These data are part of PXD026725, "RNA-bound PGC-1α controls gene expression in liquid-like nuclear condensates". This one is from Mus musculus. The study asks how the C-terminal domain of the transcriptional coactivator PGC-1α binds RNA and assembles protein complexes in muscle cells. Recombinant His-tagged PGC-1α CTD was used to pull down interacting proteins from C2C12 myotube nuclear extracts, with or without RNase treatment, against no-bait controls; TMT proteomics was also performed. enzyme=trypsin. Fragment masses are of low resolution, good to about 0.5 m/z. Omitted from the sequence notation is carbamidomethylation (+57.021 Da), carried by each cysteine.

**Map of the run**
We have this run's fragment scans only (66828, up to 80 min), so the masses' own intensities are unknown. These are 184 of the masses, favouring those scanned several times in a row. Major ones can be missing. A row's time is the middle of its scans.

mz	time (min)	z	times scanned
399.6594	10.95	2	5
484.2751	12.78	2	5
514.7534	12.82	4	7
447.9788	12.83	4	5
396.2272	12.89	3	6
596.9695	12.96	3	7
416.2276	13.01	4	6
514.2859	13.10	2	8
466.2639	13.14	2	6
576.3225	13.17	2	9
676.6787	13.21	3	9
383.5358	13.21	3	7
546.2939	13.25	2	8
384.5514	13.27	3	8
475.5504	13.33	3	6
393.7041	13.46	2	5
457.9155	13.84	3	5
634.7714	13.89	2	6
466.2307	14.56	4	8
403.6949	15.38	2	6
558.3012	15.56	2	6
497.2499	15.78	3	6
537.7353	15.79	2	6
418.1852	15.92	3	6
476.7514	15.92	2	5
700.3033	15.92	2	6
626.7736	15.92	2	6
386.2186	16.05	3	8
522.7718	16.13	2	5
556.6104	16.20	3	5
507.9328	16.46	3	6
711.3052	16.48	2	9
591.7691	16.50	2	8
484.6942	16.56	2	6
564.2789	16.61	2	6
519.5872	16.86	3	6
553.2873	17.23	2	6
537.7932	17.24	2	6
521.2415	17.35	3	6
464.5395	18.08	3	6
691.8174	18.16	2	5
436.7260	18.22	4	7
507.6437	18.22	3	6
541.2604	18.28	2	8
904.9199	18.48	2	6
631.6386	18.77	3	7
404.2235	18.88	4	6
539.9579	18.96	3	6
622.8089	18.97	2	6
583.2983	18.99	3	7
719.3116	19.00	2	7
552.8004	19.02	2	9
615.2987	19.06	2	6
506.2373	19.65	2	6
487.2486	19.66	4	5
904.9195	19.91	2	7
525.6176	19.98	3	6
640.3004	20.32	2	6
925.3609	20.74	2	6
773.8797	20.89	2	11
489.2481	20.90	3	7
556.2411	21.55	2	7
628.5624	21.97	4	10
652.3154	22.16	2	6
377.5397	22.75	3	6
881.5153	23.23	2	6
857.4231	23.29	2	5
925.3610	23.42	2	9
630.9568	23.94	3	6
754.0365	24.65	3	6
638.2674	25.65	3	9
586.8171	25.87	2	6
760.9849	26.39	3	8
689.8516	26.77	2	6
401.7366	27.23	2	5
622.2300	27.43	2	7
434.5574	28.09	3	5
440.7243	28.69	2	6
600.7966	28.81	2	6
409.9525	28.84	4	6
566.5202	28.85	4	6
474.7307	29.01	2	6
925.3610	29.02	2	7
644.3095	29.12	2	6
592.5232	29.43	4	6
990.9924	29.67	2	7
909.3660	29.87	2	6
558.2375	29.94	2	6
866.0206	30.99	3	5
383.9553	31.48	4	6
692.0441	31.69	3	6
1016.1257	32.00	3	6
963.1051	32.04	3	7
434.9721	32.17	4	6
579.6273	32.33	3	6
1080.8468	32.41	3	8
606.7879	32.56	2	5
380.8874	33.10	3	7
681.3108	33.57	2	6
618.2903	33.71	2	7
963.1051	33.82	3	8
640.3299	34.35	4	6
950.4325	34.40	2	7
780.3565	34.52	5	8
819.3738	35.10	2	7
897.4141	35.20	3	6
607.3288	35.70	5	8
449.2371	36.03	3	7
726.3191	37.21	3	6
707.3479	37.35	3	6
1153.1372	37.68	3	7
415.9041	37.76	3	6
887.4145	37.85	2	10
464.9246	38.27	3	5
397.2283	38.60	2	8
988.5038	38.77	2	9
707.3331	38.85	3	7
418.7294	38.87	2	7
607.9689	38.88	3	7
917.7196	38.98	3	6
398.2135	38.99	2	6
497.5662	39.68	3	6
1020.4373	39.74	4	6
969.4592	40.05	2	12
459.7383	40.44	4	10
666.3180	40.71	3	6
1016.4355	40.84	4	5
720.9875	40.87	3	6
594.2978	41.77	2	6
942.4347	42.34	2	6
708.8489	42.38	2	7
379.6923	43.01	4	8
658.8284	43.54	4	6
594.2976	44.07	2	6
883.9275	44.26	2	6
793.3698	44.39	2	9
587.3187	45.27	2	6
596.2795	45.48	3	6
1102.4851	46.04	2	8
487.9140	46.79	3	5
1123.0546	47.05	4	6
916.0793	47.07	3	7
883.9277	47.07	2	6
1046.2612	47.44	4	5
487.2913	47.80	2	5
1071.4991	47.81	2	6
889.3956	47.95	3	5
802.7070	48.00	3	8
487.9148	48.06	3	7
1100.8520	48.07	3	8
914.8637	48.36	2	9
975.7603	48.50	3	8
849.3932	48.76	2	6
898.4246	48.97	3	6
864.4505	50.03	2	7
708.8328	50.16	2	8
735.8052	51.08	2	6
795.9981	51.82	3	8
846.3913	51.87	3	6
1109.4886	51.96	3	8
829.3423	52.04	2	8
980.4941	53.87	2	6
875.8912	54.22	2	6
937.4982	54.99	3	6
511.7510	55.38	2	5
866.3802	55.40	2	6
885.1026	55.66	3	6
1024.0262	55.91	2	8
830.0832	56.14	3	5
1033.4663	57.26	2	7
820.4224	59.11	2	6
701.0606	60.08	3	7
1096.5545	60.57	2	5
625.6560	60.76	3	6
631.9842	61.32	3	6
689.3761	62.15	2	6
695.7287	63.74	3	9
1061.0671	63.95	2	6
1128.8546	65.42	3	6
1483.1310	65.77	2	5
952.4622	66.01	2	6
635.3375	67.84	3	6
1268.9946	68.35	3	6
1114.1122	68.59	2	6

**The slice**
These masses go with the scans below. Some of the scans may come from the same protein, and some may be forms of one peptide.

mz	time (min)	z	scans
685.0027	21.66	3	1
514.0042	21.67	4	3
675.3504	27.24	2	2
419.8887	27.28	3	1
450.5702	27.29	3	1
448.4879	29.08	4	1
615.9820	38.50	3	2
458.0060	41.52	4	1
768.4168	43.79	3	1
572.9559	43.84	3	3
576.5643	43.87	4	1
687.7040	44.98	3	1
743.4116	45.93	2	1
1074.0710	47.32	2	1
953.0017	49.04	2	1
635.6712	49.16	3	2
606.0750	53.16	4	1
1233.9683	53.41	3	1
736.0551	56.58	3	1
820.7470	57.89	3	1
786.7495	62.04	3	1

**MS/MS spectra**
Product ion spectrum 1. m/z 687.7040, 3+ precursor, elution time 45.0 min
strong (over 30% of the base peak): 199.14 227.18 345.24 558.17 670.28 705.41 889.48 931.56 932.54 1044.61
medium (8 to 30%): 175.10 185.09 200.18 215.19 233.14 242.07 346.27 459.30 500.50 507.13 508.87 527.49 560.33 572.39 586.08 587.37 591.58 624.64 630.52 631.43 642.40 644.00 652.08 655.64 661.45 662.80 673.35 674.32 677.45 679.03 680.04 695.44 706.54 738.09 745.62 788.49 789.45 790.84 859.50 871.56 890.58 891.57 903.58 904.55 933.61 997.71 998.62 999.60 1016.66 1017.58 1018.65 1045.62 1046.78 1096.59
Fragment matches: 345.24 y3 +PTK; 459.30 y4 +N; 560.33 y5 +T; 673.35 y6 +I; 788.49 y7 +D; 889.48 y8 +T; 630.52 y11^2 +EIK; 679.03 y12^2 +P; 903.58 y16^2; 705.41 b6; 931.56 b8 +PE; 1044.61 b9 +I; 677.45 a6; 706.54 b6 13C; 789.45 y7 13C; 890.58 y8 13C; 932.54 b8 13C; 1045.62 b9 13C
Candidate sequences:
- RVQSSFPEIKTDITNPTK (secure, 99%)

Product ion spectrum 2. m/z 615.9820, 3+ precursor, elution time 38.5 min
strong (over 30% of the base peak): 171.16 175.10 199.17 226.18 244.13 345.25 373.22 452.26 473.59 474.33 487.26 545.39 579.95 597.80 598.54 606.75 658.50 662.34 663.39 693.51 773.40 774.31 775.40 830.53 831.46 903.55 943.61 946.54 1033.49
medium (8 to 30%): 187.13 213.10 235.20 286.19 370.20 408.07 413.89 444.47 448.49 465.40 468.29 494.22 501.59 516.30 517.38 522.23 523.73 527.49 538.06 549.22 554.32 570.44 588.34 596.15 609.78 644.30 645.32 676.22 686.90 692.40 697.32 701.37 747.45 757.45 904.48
Fragment matches: 175.10 y1 +R; 474.33 y4 +GNK; 545.39 y5 +A; 658.50 y6 +L; 773.40 y7 +D; 830.53 y8 +G; 943.61 y9 +L; 244.13 b2 +KD; 373.22 b3 +E; 187.13 b3^2; 662.34 b6 +SN(+0.98)S; 775.40 b7 +I; 903.55 b8 +Q; 452.26 b8^2; 686.90 b13^2; 226.18 b2-H2O; 644.30 b6-H2O; 757.45 b7-H2O; 345.25 a3; 747.45 a7; 527.49 y10-H2O^2 or y5-H2O; 831.46 y8 13C
Candidate sequences:
- KDESN(+0.98)SIQLGDLAGNKR (probable, 90%)

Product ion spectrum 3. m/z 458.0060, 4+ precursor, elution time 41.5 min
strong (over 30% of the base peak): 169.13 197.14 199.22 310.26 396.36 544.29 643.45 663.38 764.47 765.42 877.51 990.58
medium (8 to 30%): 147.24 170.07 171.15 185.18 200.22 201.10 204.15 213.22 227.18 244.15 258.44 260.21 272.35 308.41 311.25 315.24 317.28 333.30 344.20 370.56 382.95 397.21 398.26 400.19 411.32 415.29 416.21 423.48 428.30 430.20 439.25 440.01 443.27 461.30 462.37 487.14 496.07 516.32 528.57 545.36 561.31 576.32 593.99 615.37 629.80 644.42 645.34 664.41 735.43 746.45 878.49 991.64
Fragment matches: 147.24 y1 +K; 204.15 y2 +G; 333.30 y3 +E; 461.30 y4 +K; 576.32 y5 +D; 663.38 y6 +S; 764.47 y7 +T; 382.95 y7^2; 877.51 y8 +L; 439.25 y8^2; 990.58 y9 +L; 593.99 y11^2 +PV; 396.36 y11^3; 344.20 b4; 415.29 b5 +A; 544.29 b6 +E; 315.24 y3-H2O; 443.27 y4-H2O; 746.45 y7-H2O; 411.32 b9-H2O^2; 516.32 a6; 615.37 a7; 496.07 y9^2 or y14^3; 643.45 y12^2 or b7; 664.41 y6 13C; 765.42 y7 13C; 878.49 y8 13C; 991.64 y9 13C
Candidate sequences:
- SGAKAEVPVLLTSDKEGK (secure, 99%)

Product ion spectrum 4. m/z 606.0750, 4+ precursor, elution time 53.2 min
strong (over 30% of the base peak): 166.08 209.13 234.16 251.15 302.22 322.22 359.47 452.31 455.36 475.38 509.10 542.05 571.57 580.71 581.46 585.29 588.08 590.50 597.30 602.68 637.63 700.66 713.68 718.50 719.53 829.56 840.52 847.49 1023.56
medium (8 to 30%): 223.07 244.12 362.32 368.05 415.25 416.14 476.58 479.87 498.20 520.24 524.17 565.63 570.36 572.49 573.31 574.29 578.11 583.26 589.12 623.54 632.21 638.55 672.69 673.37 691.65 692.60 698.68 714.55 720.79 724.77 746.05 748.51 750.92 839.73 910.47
Fragment matches: 234.16 y2 +SK; 362.32 y3 +K; 475.38 y4 +L; 590.50 y5 +D; 718.50 y7 +GA; 847.49 y8 +E; 251.15 b2 +IH; 322.22 b3 +A; 452.31 b8^2; 509.10 b9^2 +I; 580.71 b11^2 +SG; 637.63 b12^2 +I; 673.37 b13^2 +A; 750.92 y15-H2O^2; 748.51 b7-H2O
Candidate sequences:
- IHAPLFSHISGIATEEGADLKSK (secure, 99%)

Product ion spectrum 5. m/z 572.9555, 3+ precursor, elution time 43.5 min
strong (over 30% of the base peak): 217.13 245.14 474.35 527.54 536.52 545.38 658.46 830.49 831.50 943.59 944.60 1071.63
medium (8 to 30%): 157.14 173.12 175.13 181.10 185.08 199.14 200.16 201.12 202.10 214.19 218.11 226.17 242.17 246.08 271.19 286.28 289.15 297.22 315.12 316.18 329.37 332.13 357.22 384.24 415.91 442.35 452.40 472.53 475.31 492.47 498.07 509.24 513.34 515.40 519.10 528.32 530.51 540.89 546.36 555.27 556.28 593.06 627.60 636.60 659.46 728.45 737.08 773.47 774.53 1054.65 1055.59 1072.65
Compared with scan 2, this peptide measures about 129.08 Da lighter. Recurring here: scan 2's y1, y4, y5, y6, y7, y8 and y9.
Fragment matches: 175.13 y1 +R; 474.35 y4 +GNK; 545.38 y5 +A; 658.46 y6 +L; 773.47 y7 +D; 830.49 y8 +G; 415.91 y8^2; 943.59 y9 +L; 472.53 y9^2; 1071.63 y10 +Q; 536.52 y10^2; 593.06 y11^2 +I; 636.60 y12^2 +S; 737.08 y14^2 +SN; 245.14 b2 +DE; 332.13 b3 +S; 530.51 b10^2; 157.14 y1-H2O; 286.28 y2-NH3; 1054.65 y10-NH3; 217.13 a2; 475.31 y4 13C; 546.36 y5 13C; 659.46 y6 13C; 774.53 y7 13C; 831.50 y8 13C; 944.60 y9 13C; 1055.59 y10-NH3 13C; 1072.65 y10 13C
Candidate sequences:
- DESNSIQLGDLAGNKR (secure, 99%)

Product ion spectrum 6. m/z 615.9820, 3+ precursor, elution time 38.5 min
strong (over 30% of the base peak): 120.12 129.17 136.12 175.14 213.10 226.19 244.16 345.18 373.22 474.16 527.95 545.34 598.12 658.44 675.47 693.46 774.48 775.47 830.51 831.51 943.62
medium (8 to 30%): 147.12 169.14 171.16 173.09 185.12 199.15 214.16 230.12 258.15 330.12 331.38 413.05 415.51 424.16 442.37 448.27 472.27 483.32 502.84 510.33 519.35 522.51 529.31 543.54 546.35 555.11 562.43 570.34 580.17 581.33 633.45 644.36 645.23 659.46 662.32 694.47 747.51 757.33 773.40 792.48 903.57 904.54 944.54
The same precursor as scan 2 and at about the same time. Shared peaks include that scan's b6, b8, y1, y5, y6, y7, y8 and y9.
Fragment matches: 175.14 y1 +R; 545.34 y5; 658.44 y6 +L; 773.40 y7 +D; 830.51 y8 +G; 943.62 y9 +L; 472.27 y9^2; 244.16 b2 +KD; 373.22 b3 +E; 662.32 b6 +SN(+0.98)S; 903.57 b8 +IQ; 226.19 b2-H2O; 644.36 b6-H2O; 757.33 b7-H2O; 345.18 a3; 546.35 y5 13C; 659.46 y6 13C; 831.51 y8 13C
Candidate sequences:
- KDESN(+0.98)SIQLGDLAGNKR (favoured, 80%)

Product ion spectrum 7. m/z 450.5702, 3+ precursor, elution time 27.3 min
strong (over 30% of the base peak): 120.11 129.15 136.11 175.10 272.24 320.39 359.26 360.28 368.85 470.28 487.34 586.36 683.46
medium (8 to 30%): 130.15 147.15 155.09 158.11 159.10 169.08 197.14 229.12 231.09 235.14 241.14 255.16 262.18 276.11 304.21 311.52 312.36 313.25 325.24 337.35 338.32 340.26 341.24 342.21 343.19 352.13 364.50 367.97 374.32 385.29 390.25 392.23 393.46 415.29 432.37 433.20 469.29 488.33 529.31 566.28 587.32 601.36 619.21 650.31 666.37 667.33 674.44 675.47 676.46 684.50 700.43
Fragment matches: 175.10 y1 +R; 262.18 y2 +S; 359.26 y3 +P; 487.34 y4 +Q; 586.36 y5 +V; 683.46 y6 +P; 276.11 b2 +FK; 390.25 b3 +N; 667.33 b5 +NY; 432.37 b7^2 +PV; 158.11 y1-NH3; 341.24 y3-H2O; 469.29 y4-H2O; 470.28 y4-NH3; 342.21 y6^2 or y3-NH3; 120.11 F immonium; 136.11 Y immonium; 360.28 y3 13C; 488.33 y4 13C; 587.32 y5 13C; 684.50 y6 13C
Candidate sequences:
- FKNNYPVQPSR (secure, 99%)

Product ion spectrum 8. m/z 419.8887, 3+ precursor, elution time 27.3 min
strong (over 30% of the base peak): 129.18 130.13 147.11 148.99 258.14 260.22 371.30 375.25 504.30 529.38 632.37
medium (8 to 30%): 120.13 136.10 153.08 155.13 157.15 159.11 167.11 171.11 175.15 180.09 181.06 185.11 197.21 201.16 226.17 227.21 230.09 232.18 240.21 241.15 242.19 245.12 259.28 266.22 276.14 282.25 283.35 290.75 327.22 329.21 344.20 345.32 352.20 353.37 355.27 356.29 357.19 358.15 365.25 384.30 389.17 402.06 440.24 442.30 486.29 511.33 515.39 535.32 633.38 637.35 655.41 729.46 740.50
Fragment matches: 147.11 y1 +K; 276.14 y2 +E; 375.25 y3 +V; 535.32 y4 +C; 632.37 y5 +P; 729.46 y6 +P; 365.25 y6^2; 258.14 b2 +KE; 371.30 b3 +I; 529.38 b5 +AS; 129.18 y1-H2O; 240.21 b2-H2O; 511.33 b5-H2O; 353.37 b7-H2O^2 or b3-H2O; 442.30 b4 or b8^2; 633.38 y5 13C
Candidate sequences:
- KEIASPPCVEK (secure, 99%)

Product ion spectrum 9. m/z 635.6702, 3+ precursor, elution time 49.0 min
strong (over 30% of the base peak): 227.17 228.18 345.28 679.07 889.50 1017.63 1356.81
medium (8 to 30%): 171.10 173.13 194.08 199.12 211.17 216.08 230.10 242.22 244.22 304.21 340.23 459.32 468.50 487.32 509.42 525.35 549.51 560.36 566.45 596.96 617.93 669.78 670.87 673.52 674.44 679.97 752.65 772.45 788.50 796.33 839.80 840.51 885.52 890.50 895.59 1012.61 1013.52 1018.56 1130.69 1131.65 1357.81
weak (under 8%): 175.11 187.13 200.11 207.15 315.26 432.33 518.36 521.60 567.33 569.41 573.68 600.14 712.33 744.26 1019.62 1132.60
Compared with scan 1, this peptide measures about 156.10 Da lighter. The peaks in common include that scan's y3, y4, y5, y7, y8 and y12^2.
Fragment matches: 345.28 y3 +PTK; 173.13 y3^2; 459.32 y4 +N; 560.36 y5 +T; 788.50 y7 +DI; 889.50 y8 +T; 1017.63 y9 +K; 340.23 y9^3; 1130.69 y10 +I; 1356.81 y12 +PE; 679.07 y12^2; 752.65 y13^2 +F; 796.33 y14^2 +S; 839.80 y15^2 +S; 228.18 b2 +VQ; 315.26 b3 +S; 211.17 b2-NH3; 673.52 y6 or b12^2; 890.50 y8 13C; 1018.56 y9 13C; 1131.65 y10 13C; 1357.81 y12 13C
Candidate sequences:
- VQSSFPEIKTDITNPTK (secure, 99%)

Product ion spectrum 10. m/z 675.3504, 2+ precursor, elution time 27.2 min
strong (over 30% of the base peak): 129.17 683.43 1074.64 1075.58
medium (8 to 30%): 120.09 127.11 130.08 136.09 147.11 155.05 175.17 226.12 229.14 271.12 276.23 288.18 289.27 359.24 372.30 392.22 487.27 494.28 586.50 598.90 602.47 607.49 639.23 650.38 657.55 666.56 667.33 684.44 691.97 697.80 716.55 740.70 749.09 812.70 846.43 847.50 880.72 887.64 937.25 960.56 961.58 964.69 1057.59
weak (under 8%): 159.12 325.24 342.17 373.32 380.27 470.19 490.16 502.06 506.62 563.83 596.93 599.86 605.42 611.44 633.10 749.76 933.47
Same neutral mass as scan 7, in a different charge state and at about the same time. Shared peaks include scan 7's b2, b5, y1, y3, y5 and y6.
Fragment matches: 175.17 y1 +R; 359.24 y3 +PS; 586.50 y5 +VQ; 683.43 y6 +P; 960.56 y8 +NY; 1074.64 y9 +N; 276.23 b2 +FK; 667.33 b5 +NNY; 470.19 y4-NH3; 372.30 b3-H2O; 650.38 b5-NH3; 487.27 y4 or b4-NH3; 846.43 y7 or b7-NH3; 666.56 parent-H2O^2; 136.09 Y immonium; 684.44 y6 13C; 961.58 y8 13C; 1075.58 y9 13C
Candidate sequences:
- FKNNYPVQPSR (secure, 99%)

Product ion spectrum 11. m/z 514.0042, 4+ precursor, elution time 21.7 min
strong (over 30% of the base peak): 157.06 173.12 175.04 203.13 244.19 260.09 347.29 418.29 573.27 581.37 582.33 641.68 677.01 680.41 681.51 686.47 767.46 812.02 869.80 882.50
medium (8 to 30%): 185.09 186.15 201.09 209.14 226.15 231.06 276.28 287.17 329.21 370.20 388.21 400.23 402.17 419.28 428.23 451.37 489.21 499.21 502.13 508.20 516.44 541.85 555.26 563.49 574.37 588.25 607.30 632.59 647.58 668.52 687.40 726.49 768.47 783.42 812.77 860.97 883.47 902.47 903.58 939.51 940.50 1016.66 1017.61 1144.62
Fragment matches: 244.19 y2 +PK; 388.21 y4 +GS; 516.44 y5 +Q; 573.27 y6 +G; 287.17 y6^2; 686.47 y7 +L; 902.47 y9 +SE; 1016.66 y10 +N; 1144.62 y11 +K; 641.68 y12^2 +H; 428.23 y12^3; 677.01 y13^2 +A; 726.49 y14^2 +V; 783.42 y15^2 +N; 812.02 y16^2 +G; 541.85 y16^3; 869.80 y17^2 +D; 647.58 y19^3 +SD; 201.09 b2 +LS; 226.15 y2-H2O; 370.20 y4-H2O; 555.26 y6-H2O; 173.12 a2; 574.37 y6 13C; 687.40 y7 13C; 903.58 y9 13C; 1017.61 y10 13C
Candidate sequences:
- LSDDGNVAHKNSELGQGSPK (secure, 99%)

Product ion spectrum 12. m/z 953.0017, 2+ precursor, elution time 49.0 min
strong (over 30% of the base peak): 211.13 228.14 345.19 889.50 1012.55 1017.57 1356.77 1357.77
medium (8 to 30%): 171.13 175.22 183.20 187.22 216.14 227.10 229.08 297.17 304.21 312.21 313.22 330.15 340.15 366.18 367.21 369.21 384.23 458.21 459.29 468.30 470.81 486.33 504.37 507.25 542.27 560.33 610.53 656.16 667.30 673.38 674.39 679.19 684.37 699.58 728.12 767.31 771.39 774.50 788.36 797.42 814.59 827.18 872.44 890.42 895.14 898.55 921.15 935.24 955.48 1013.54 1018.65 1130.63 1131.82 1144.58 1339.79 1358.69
Same neutral mass as scan 9, in a different charge state and at about the same time. The peaks in common include scan 9's y3, y4, y5, y7, y8, y9, y10 and y12.
Fragment matches: 345.19 y3 +PTK; 459.29 y4 +N; 560.33 y5 +T; 673.38 y6 +I; 788.36 y7 +D; 889.50 y8 +T; 1017.57 y9 +K; 1130.63 y10 +I; 1356.77 y12 +PE; 228.14 b2 +VQ; 542.27 y5-H2O; 771.39 y7-NH3; 872.44 y8-NH3; 211.13 b2-NH3; 297.17 b3-H2O; 384.23 b4-H2O; 890.42 y8 13C; 1018.65 y9 13C; 1357.77 y12 13C
Candidate sequences:
- VQSSFPEIKTDITNPTK (secure, 99%)

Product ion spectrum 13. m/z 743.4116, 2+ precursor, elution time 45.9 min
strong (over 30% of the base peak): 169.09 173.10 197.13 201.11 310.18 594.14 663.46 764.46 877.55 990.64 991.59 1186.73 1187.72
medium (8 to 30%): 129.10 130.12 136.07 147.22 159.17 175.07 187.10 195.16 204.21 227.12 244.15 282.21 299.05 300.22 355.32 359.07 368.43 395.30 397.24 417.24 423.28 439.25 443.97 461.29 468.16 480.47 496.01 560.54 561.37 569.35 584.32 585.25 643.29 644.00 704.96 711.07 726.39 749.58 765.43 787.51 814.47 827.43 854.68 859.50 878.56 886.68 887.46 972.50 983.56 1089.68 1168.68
Compared with scan 3, this peptide measures about 343.19 Da lighter. Recurring here: that scan's y2, y4, y6, y7, y8, y8^2, y9 and y11^2. Moved by the same mass: scan 3's b6 to 201.11 (b2 here).
Fragment matches: 147.22 y1 +K; 204.21 y2 +G; 461.29 y4 +KE; 663.46 y6 +SD; 764.46 y7 +T; 877.55 y8 +L; 439.25 y8^2; 990.64 y9 +L; 496.01 y9^2; 1089.68 y10 +V; 1186.73 y11 +P; 594.14 y11^2; 201.11 b2 +AE; 300.22 b3 +V; 397.24 b4 +P; 129.10 y1-H2O; 859.50 y8-H2O; 1168.68 y11-H2O; 282.21 b3-H2O; 173.10 a2; 765.43 y7 13C; 878.56 y8 13C; 991.59 y9 13C; 1187.72 y11 13C
Candidate sequences:
- AEVPVLLTSDKEGK (secure, 99%)

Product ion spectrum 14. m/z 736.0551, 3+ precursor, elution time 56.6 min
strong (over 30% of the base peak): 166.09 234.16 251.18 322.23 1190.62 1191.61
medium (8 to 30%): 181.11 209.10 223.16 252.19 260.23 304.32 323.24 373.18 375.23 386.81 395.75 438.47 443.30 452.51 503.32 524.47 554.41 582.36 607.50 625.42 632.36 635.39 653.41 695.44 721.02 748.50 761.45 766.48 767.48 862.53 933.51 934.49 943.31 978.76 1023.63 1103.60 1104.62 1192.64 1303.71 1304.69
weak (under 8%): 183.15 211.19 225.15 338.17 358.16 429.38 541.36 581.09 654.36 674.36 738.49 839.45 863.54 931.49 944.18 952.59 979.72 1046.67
Compared with scan 4, this peptide measures about 215.13 Da lighter. The peaks in common include that scan's b2, b3, b8^2 and b11^2. Moved by the same mass: that scan's y4 to 260.23 (y2 here), y5 to 375.23 (y3 here), y7 to 503.32 (y5 here), y8 to 632.36 (y6 here).
Fragment matches: 260.23 y2 +LK; 375.23 y3 +D; 503.32 y5 +GA; 632.36 y6 +E; 761.45 y7 +E; 862.53 y8 +T; 933.51 y9 +A; 1046.67 y10 +I; 1190.62 y12 +SG; 1303.71 y13 +I; 721.02 y14^2 +H; 943.31 y18^2; 978.76 y19^2 +A; 251.18 b2 +IH; 322.23 b3 +A; 766.48 b7; 452.51 b8^2 +H; 581.09 b11^2 +ISG; 358.16 y3-NH3; 429.38 y4-NH3; 748.50 b7-H2O; 223.16 a2; 738.49 a7; 1103.60 y11 or b10; 767.48 b7 13C; 863.54 y8 13C; 934.49 y9 13C; 1191.61 y12 13C; 1304.69 y13 13C
Candidate sequences:
- IHAPLFSHISGIATEEGADLK (secure, 99%)

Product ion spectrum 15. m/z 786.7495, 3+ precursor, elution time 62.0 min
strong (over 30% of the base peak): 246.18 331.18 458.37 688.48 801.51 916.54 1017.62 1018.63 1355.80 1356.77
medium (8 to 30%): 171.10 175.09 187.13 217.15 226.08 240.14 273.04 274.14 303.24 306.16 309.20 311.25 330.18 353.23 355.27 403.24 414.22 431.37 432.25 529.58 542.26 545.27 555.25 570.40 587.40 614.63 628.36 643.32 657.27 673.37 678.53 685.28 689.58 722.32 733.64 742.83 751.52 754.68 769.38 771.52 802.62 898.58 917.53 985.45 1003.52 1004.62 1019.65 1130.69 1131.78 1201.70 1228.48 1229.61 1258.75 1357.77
Fragment matches: 175.09 y1 +R; 458.37 y4 +AVL; 587.40 y5 +E; 688.48 y6 +T; 801.51 y7 +L; 916.54 y8 +D; 1017.62 y9 +T; 1130.69 y10 +I; 1201.70 y11 +A; 1258.75 y12 +G; 1355.80 y13 +P; 678.53 y13^2; 171.10 b2 +GL; 331.18 b3 +C; 1003.52 b9; 898.58 y8-H2O; 733.64 y14-H2O^2; 555.25 b5-H2O; 985.45 b9-H2O; 303.24 a3; 545.27 a5; 570.40 y5-NH3 or b11-H2O^2; 689.58 y6 13C; 802.62 y7 13C; 917.53 y8 13C; 1004.62 b9 13C; 1018.63 y9 13C; 1356.77 y13 13C
Candidate sequences:
- GLCLESSKQPGAITDLTEAVLR (secure, 99%)

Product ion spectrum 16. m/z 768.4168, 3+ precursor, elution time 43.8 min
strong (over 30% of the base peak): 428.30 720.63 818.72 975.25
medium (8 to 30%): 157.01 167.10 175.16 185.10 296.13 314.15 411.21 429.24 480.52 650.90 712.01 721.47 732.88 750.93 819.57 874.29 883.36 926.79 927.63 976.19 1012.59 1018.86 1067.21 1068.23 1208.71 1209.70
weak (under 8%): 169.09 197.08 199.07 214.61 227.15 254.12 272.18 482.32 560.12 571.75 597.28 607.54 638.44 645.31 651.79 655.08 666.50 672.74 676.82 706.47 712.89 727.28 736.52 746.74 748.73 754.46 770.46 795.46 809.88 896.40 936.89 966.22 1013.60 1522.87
Fragment matches: 175.16 y1 +R; 428.30 y3 +PR; 214.61 y3^2; 272.18 y4^2 +D; 607.54 y11^2; 720.63 y13^2 +PE; 818.72 y15^2 +PV; 883.36 y16^2 +E; 926.79 y17^2 +S; 975.25 y18^2 +P; 1018.86 y19^2 +S; 1067.21 y20^2 +P; 157.01 y1-H2O; 314.15 y2-NH3; 411.21 y3-NH3; 966.22 y18-H2O^2; 712.01 y20^3 or y13-NH3^2; 874.29 y16-H2O^2 or y16-NH3^2; 429.24 y3 13C
Candidate sequences:
- AVPSPSEPVPESGVVSIKDPRR (secure, 99%)

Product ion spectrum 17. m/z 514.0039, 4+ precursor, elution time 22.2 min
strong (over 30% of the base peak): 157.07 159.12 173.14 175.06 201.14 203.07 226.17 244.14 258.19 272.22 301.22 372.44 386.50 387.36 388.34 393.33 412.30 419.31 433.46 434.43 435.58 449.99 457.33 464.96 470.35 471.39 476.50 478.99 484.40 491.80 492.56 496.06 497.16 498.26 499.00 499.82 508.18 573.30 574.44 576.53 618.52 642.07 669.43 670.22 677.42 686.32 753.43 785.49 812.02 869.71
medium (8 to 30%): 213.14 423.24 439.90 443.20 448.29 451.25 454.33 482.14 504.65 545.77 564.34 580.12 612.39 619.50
The same precursor as scan 11. Shared peaks include that scan's b2, y2, y6, y7, y16^2 and y17^2.
Fragment matches: 244.14 y2 +PK; 573.30 y6; 686.32 y7 +L; 812.02 y16^2; 869.71 y17^2 +D; 580.12 y17^3; 201.14 b2 +LS; 576.53 b11^2; 173.14 a2
Candidate sequences:
- LSDDGNVAHKNSELGQGSPK (secure, 99%)

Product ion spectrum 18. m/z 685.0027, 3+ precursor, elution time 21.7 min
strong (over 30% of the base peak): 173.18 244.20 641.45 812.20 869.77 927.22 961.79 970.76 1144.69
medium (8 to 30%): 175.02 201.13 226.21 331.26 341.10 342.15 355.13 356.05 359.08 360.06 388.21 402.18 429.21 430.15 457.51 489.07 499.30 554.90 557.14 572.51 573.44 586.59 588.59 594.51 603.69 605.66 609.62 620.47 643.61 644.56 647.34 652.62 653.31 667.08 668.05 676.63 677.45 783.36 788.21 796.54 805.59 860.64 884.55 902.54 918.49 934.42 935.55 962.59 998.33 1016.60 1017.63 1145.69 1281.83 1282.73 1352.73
Same neutral mass as scan 17, in a different charge state. Recurring here: scan 17's b2, y2, y6, y16^2 and y17^2.
Fragment matches: 244.20 y2 +PK; 331.26 y3 +S; 388.21 y4 +G; 573.44 y6 +GQ; 902.54 y9 +SEL; 1016.60 y10 +N; 1144.69 y11 +K; 1281.83 y12 +H; 641.45 y12^2; 1352.73 y13 +A; 783.36 y15^2 +NV; 812.20 y16^2 +G; 869.77 y17^2 +D; 927.22 y18^2 +D; 970.76 y19^2 +S; 201.13 b2 +LS; 226.21 y2-H2O; 499.30 y5-NH3; 884.55 y9-H2O; 860.64 y17-H2O^2; 173.18 a2; 1145.69 y11 13C; 1282.73 y12 13C
Candidate sequences:
- LSDDGNVAHKNSELGQGSPK (secure, 99%)

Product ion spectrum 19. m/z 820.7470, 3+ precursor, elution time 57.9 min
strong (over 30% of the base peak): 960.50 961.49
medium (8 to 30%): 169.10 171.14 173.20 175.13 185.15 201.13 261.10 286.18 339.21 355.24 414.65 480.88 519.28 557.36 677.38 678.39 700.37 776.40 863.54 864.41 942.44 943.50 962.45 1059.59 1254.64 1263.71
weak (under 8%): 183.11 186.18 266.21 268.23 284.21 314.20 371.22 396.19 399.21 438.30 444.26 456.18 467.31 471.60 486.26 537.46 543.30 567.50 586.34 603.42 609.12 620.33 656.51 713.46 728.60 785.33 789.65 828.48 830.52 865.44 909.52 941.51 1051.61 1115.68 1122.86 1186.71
Fragment matches: 261.10 y2 +NK; 519.28 y4 +EE; 620.33 y5 +T; 677.38 y6 +G; 339.21 y6^2; 776.40 y7 +V; 863.54 y8 +S; 960.50 y9 +P; 480.88 y9^2; 1059.59 y10 +V; 1263.71 y12 +GF; 171.14 b2 +VA; 286.18 b3 +D; 399.21 b4 +L; 486.26 b5 +S; 828.48 b9; 941.51 b10 +I; 1254.64 b14; 942.44 y9-H2O; 943.50 y9-NH3; 268.23 b3-H2O; 713.46 b8-H2O; 1051.61 b11-H2O; 371.22 a4; 678.39 y6 13C; 961.49 y9 13C
Candidate sequences:
- VADLSSTGPIQGAGFVPSVGTEENK (secure, 99%)

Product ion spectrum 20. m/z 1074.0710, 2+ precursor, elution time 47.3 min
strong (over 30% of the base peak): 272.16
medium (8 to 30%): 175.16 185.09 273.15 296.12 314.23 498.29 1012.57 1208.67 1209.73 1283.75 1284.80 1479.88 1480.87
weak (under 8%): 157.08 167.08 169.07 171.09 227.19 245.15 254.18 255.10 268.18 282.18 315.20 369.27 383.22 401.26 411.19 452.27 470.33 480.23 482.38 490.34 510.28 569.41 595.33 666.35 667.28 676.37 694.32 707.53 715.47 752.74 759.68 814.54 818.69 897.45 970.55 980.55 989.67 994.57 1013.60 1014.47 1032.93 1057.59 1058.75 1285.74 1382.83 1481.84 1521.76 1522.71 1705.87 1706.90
Fragment matches: 175.16 y1 +R; 272.16 y2 +P; 715.47 y6; 814.54 y7 +V; 970.55 y9 +GV; 1057.59 y10 +S; 1283.75 y12 +PE; 1382.83 y13 +V; 1479.88 y14 +P; 171.09 b2 +AV; 268.18 b3 +P; 452.27 b5 +SP; 157.08 y1-H2O; 254.18 y2-H2O; 369.27 y3-H2O; 498.29 y4-NH3; 1058.75 y10 13C; 1284.80 y12 13C; 1480.87 y14 13C
Candidate sequences:
- AVPSPSEPVPESGVVSIKDPR (secure, 99%)

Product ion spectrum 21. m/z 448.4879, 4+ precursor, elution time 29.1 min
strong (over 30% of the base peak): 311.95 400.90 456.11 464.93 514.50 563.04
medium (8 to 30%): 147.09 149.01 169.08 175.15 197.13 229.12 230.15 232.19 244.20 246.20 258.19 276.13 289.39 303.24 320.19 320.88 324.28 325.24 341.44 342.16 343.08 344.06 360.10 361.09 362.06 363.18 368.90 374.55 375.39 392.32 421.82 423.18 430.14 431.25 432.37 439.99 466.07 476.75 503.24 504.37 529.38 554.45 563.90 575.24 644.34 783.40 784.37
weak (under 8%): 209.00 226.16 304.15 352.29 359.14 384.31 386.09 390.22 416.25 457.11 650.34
Relative to scan 7, this peptide measures about 441.23 Da heavier. Shared peaks include scan 7's b2, b3 and y1.
Fragment matches: 175.15 y1 +R; 232.19 y2 +G; 361.09 y3 +E; 352.29 y6^2 +SRV; 400.90 y7^2 +P; 464.93 y8^2 +Q; 514.50 y9^2 +V; 563.04 y10^2 +P; 644.34 y11^2 +Y; 276.13 b2 +FK; 390.22 b3 +N; 504.37 b4 +N; 258.19 b2-H2O; 650.34 b5-NH3
Candidate sequences:
- FKNNYPVQPSRVEGR (secure, 99%)

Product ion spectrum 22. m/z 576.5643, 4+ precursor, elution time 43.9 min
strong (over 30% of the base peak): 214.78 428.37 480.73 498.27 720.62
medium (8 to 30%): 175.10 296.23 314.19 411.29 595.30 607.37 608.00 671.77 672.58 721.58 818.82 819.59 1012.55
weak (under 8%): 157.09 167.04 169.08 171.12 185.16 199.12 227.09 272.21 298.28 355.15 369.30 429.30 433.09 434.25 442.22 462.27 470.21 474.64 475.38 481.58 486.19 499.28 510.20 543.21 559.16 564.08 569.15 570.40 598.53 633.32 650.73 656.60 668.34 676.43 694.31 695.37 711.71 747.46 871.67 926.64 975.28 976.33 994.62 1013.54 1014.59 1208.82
Same neutral mass as scan 16, in a different charge state and at about the same time. Recurring here: scan 16's y1, y3, y3^2, y11^2, y13^2, y15^2, y17^2 and y18^2.
Fragment matches: 175.10 y1 +R; 428.37 y3 +PR; 214.78 y3^2; 871.67 y7; 607.37 y11^2; 720.62 y13^2 +PE; 480.73 y13^3; 818.82 y15^2 +PV; 926.64 y17^2 +SE; 975.28 y18^2 +P; 171.12 b2 +AV; 355.15 b4 +PS; 668.34 b7 +PSE; 314.19 y2-NH3; 411.29 y3-NH3; 434.25 b5-H2O; 747.46 b8-H2O; 671.77 y12^2 or y5; 429.30 y3 13C
Candidate sequences:
- AVPSPSEPVPESGVVSIKDPRR (secure, 99%)

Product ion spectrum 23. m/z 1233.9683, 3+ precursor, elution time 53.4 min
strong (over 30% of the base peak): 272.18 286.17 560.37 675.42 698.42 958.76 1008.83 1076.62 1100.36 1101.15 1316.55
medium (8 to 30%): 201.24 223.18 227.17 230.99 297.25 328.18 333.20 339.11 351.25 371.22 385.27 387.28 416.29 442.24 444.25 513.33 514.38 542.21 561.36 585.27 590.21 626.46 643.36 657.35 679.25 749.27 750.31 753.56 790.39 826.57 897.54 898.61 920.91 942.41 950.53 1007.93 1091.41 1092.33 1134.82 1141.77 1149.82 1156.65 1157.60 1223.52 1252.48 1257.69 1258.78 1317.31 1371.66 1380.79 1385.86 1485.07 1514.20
Fragment matches: 272.18 y2 +PR; 371.22 y3 +V; 442.24 y4 +A; 513.33 y5 +A; 698.42 y7 +GQ; 826.57 y8 +K; 897.54 y9 +A; 1156.65 y11 +CV; 1257.69 y12 +T; 1385.86 y13 +K; 958.76 y18^2; 1007.93 y19^2 +V; 1100.36 y21^2 +PS; 1149.82 y22^2 +V; 1223.52 y23^2 +F; 1485.07 y29^2; 286.17 b3 +VAD; 920.91 b20^2; 1157.60 b24^2; 1258.78 y12 13C
Candidate sequences:
- VADLSSTGPIQGAGFVPSVGTEENKTCVAKGQAAVPR selected as M+1 (probable, 95%)

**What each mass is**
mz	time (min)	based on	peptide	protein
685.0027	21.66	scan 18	LSDDGNVAHKNSELGQGSPK	Map4
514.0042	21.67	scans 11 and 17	LSDDGNVAHKNSELGQGSPK	Map4
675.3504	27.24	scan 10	FKNNYPVQPSR	Map4
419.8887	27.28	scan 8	KEIASPPCVEK	Map4
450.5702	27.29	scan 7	FKNNYPVQPSR	Map4
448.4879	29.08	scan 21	FKNNYPVQPSRVEGR	Map4
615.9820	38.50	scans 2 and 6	KDESN(+0.98)SIQLGDLAGNKR	Map4
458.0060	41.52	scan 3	SGAKAEVPVLLTSDKEGK	Map4
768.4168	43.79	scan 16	AVPSPSEPVPESGVVSIKDPRR	Map4
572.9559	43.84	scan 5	DESNSIQLGDLAGNKR	Map4
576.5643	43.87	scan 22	AVPSPSEPVPESGVVSIKDPRR	Map4
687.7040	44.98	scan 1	RVQSSFPEIKTDITNPTK	Map4
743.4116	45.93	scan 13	AEVPVLLTSDKEGK	Map4
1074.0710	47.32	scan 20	AVPSPSEPVPESGVVSIKDPR	Map4
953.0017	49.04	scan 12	VQSSFPEIKTDITNPTK	Map4
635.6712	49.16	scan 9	VQSSFPEIKTDITNPTK	Map4
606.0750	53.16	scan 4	IHAPLFSHISGIATEEGADLKSK	Map4
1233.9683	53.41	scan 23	VADLSSTGPIQGAGFVPSVGTEENKTCVAKGQAAVPR selected as M+1	Map4
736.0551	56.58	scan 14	IHAPLFSHISGIATEEGADLK	Map4
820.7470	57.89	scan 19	VADLSSTGPIQGAGFVPSVGTEENK	Map4
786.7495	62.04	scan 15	GLCLESSKQPGAITDLTEAVLR	Map4

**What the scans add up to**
- Scans 1, 2, 3, 4, 5, 7, 8, 9, 10, 11, 12, 13, 14, 15, 16, 17, 18, 19, 20, 21, 22 and 23: 17 peptides of Microtubule-associated protein (Map4, A0A0G2JFH2). These scans cover residues 409-470, 551-636, 648-684 and 697-714 of its 1441 residues. Scan 6 may belong here too.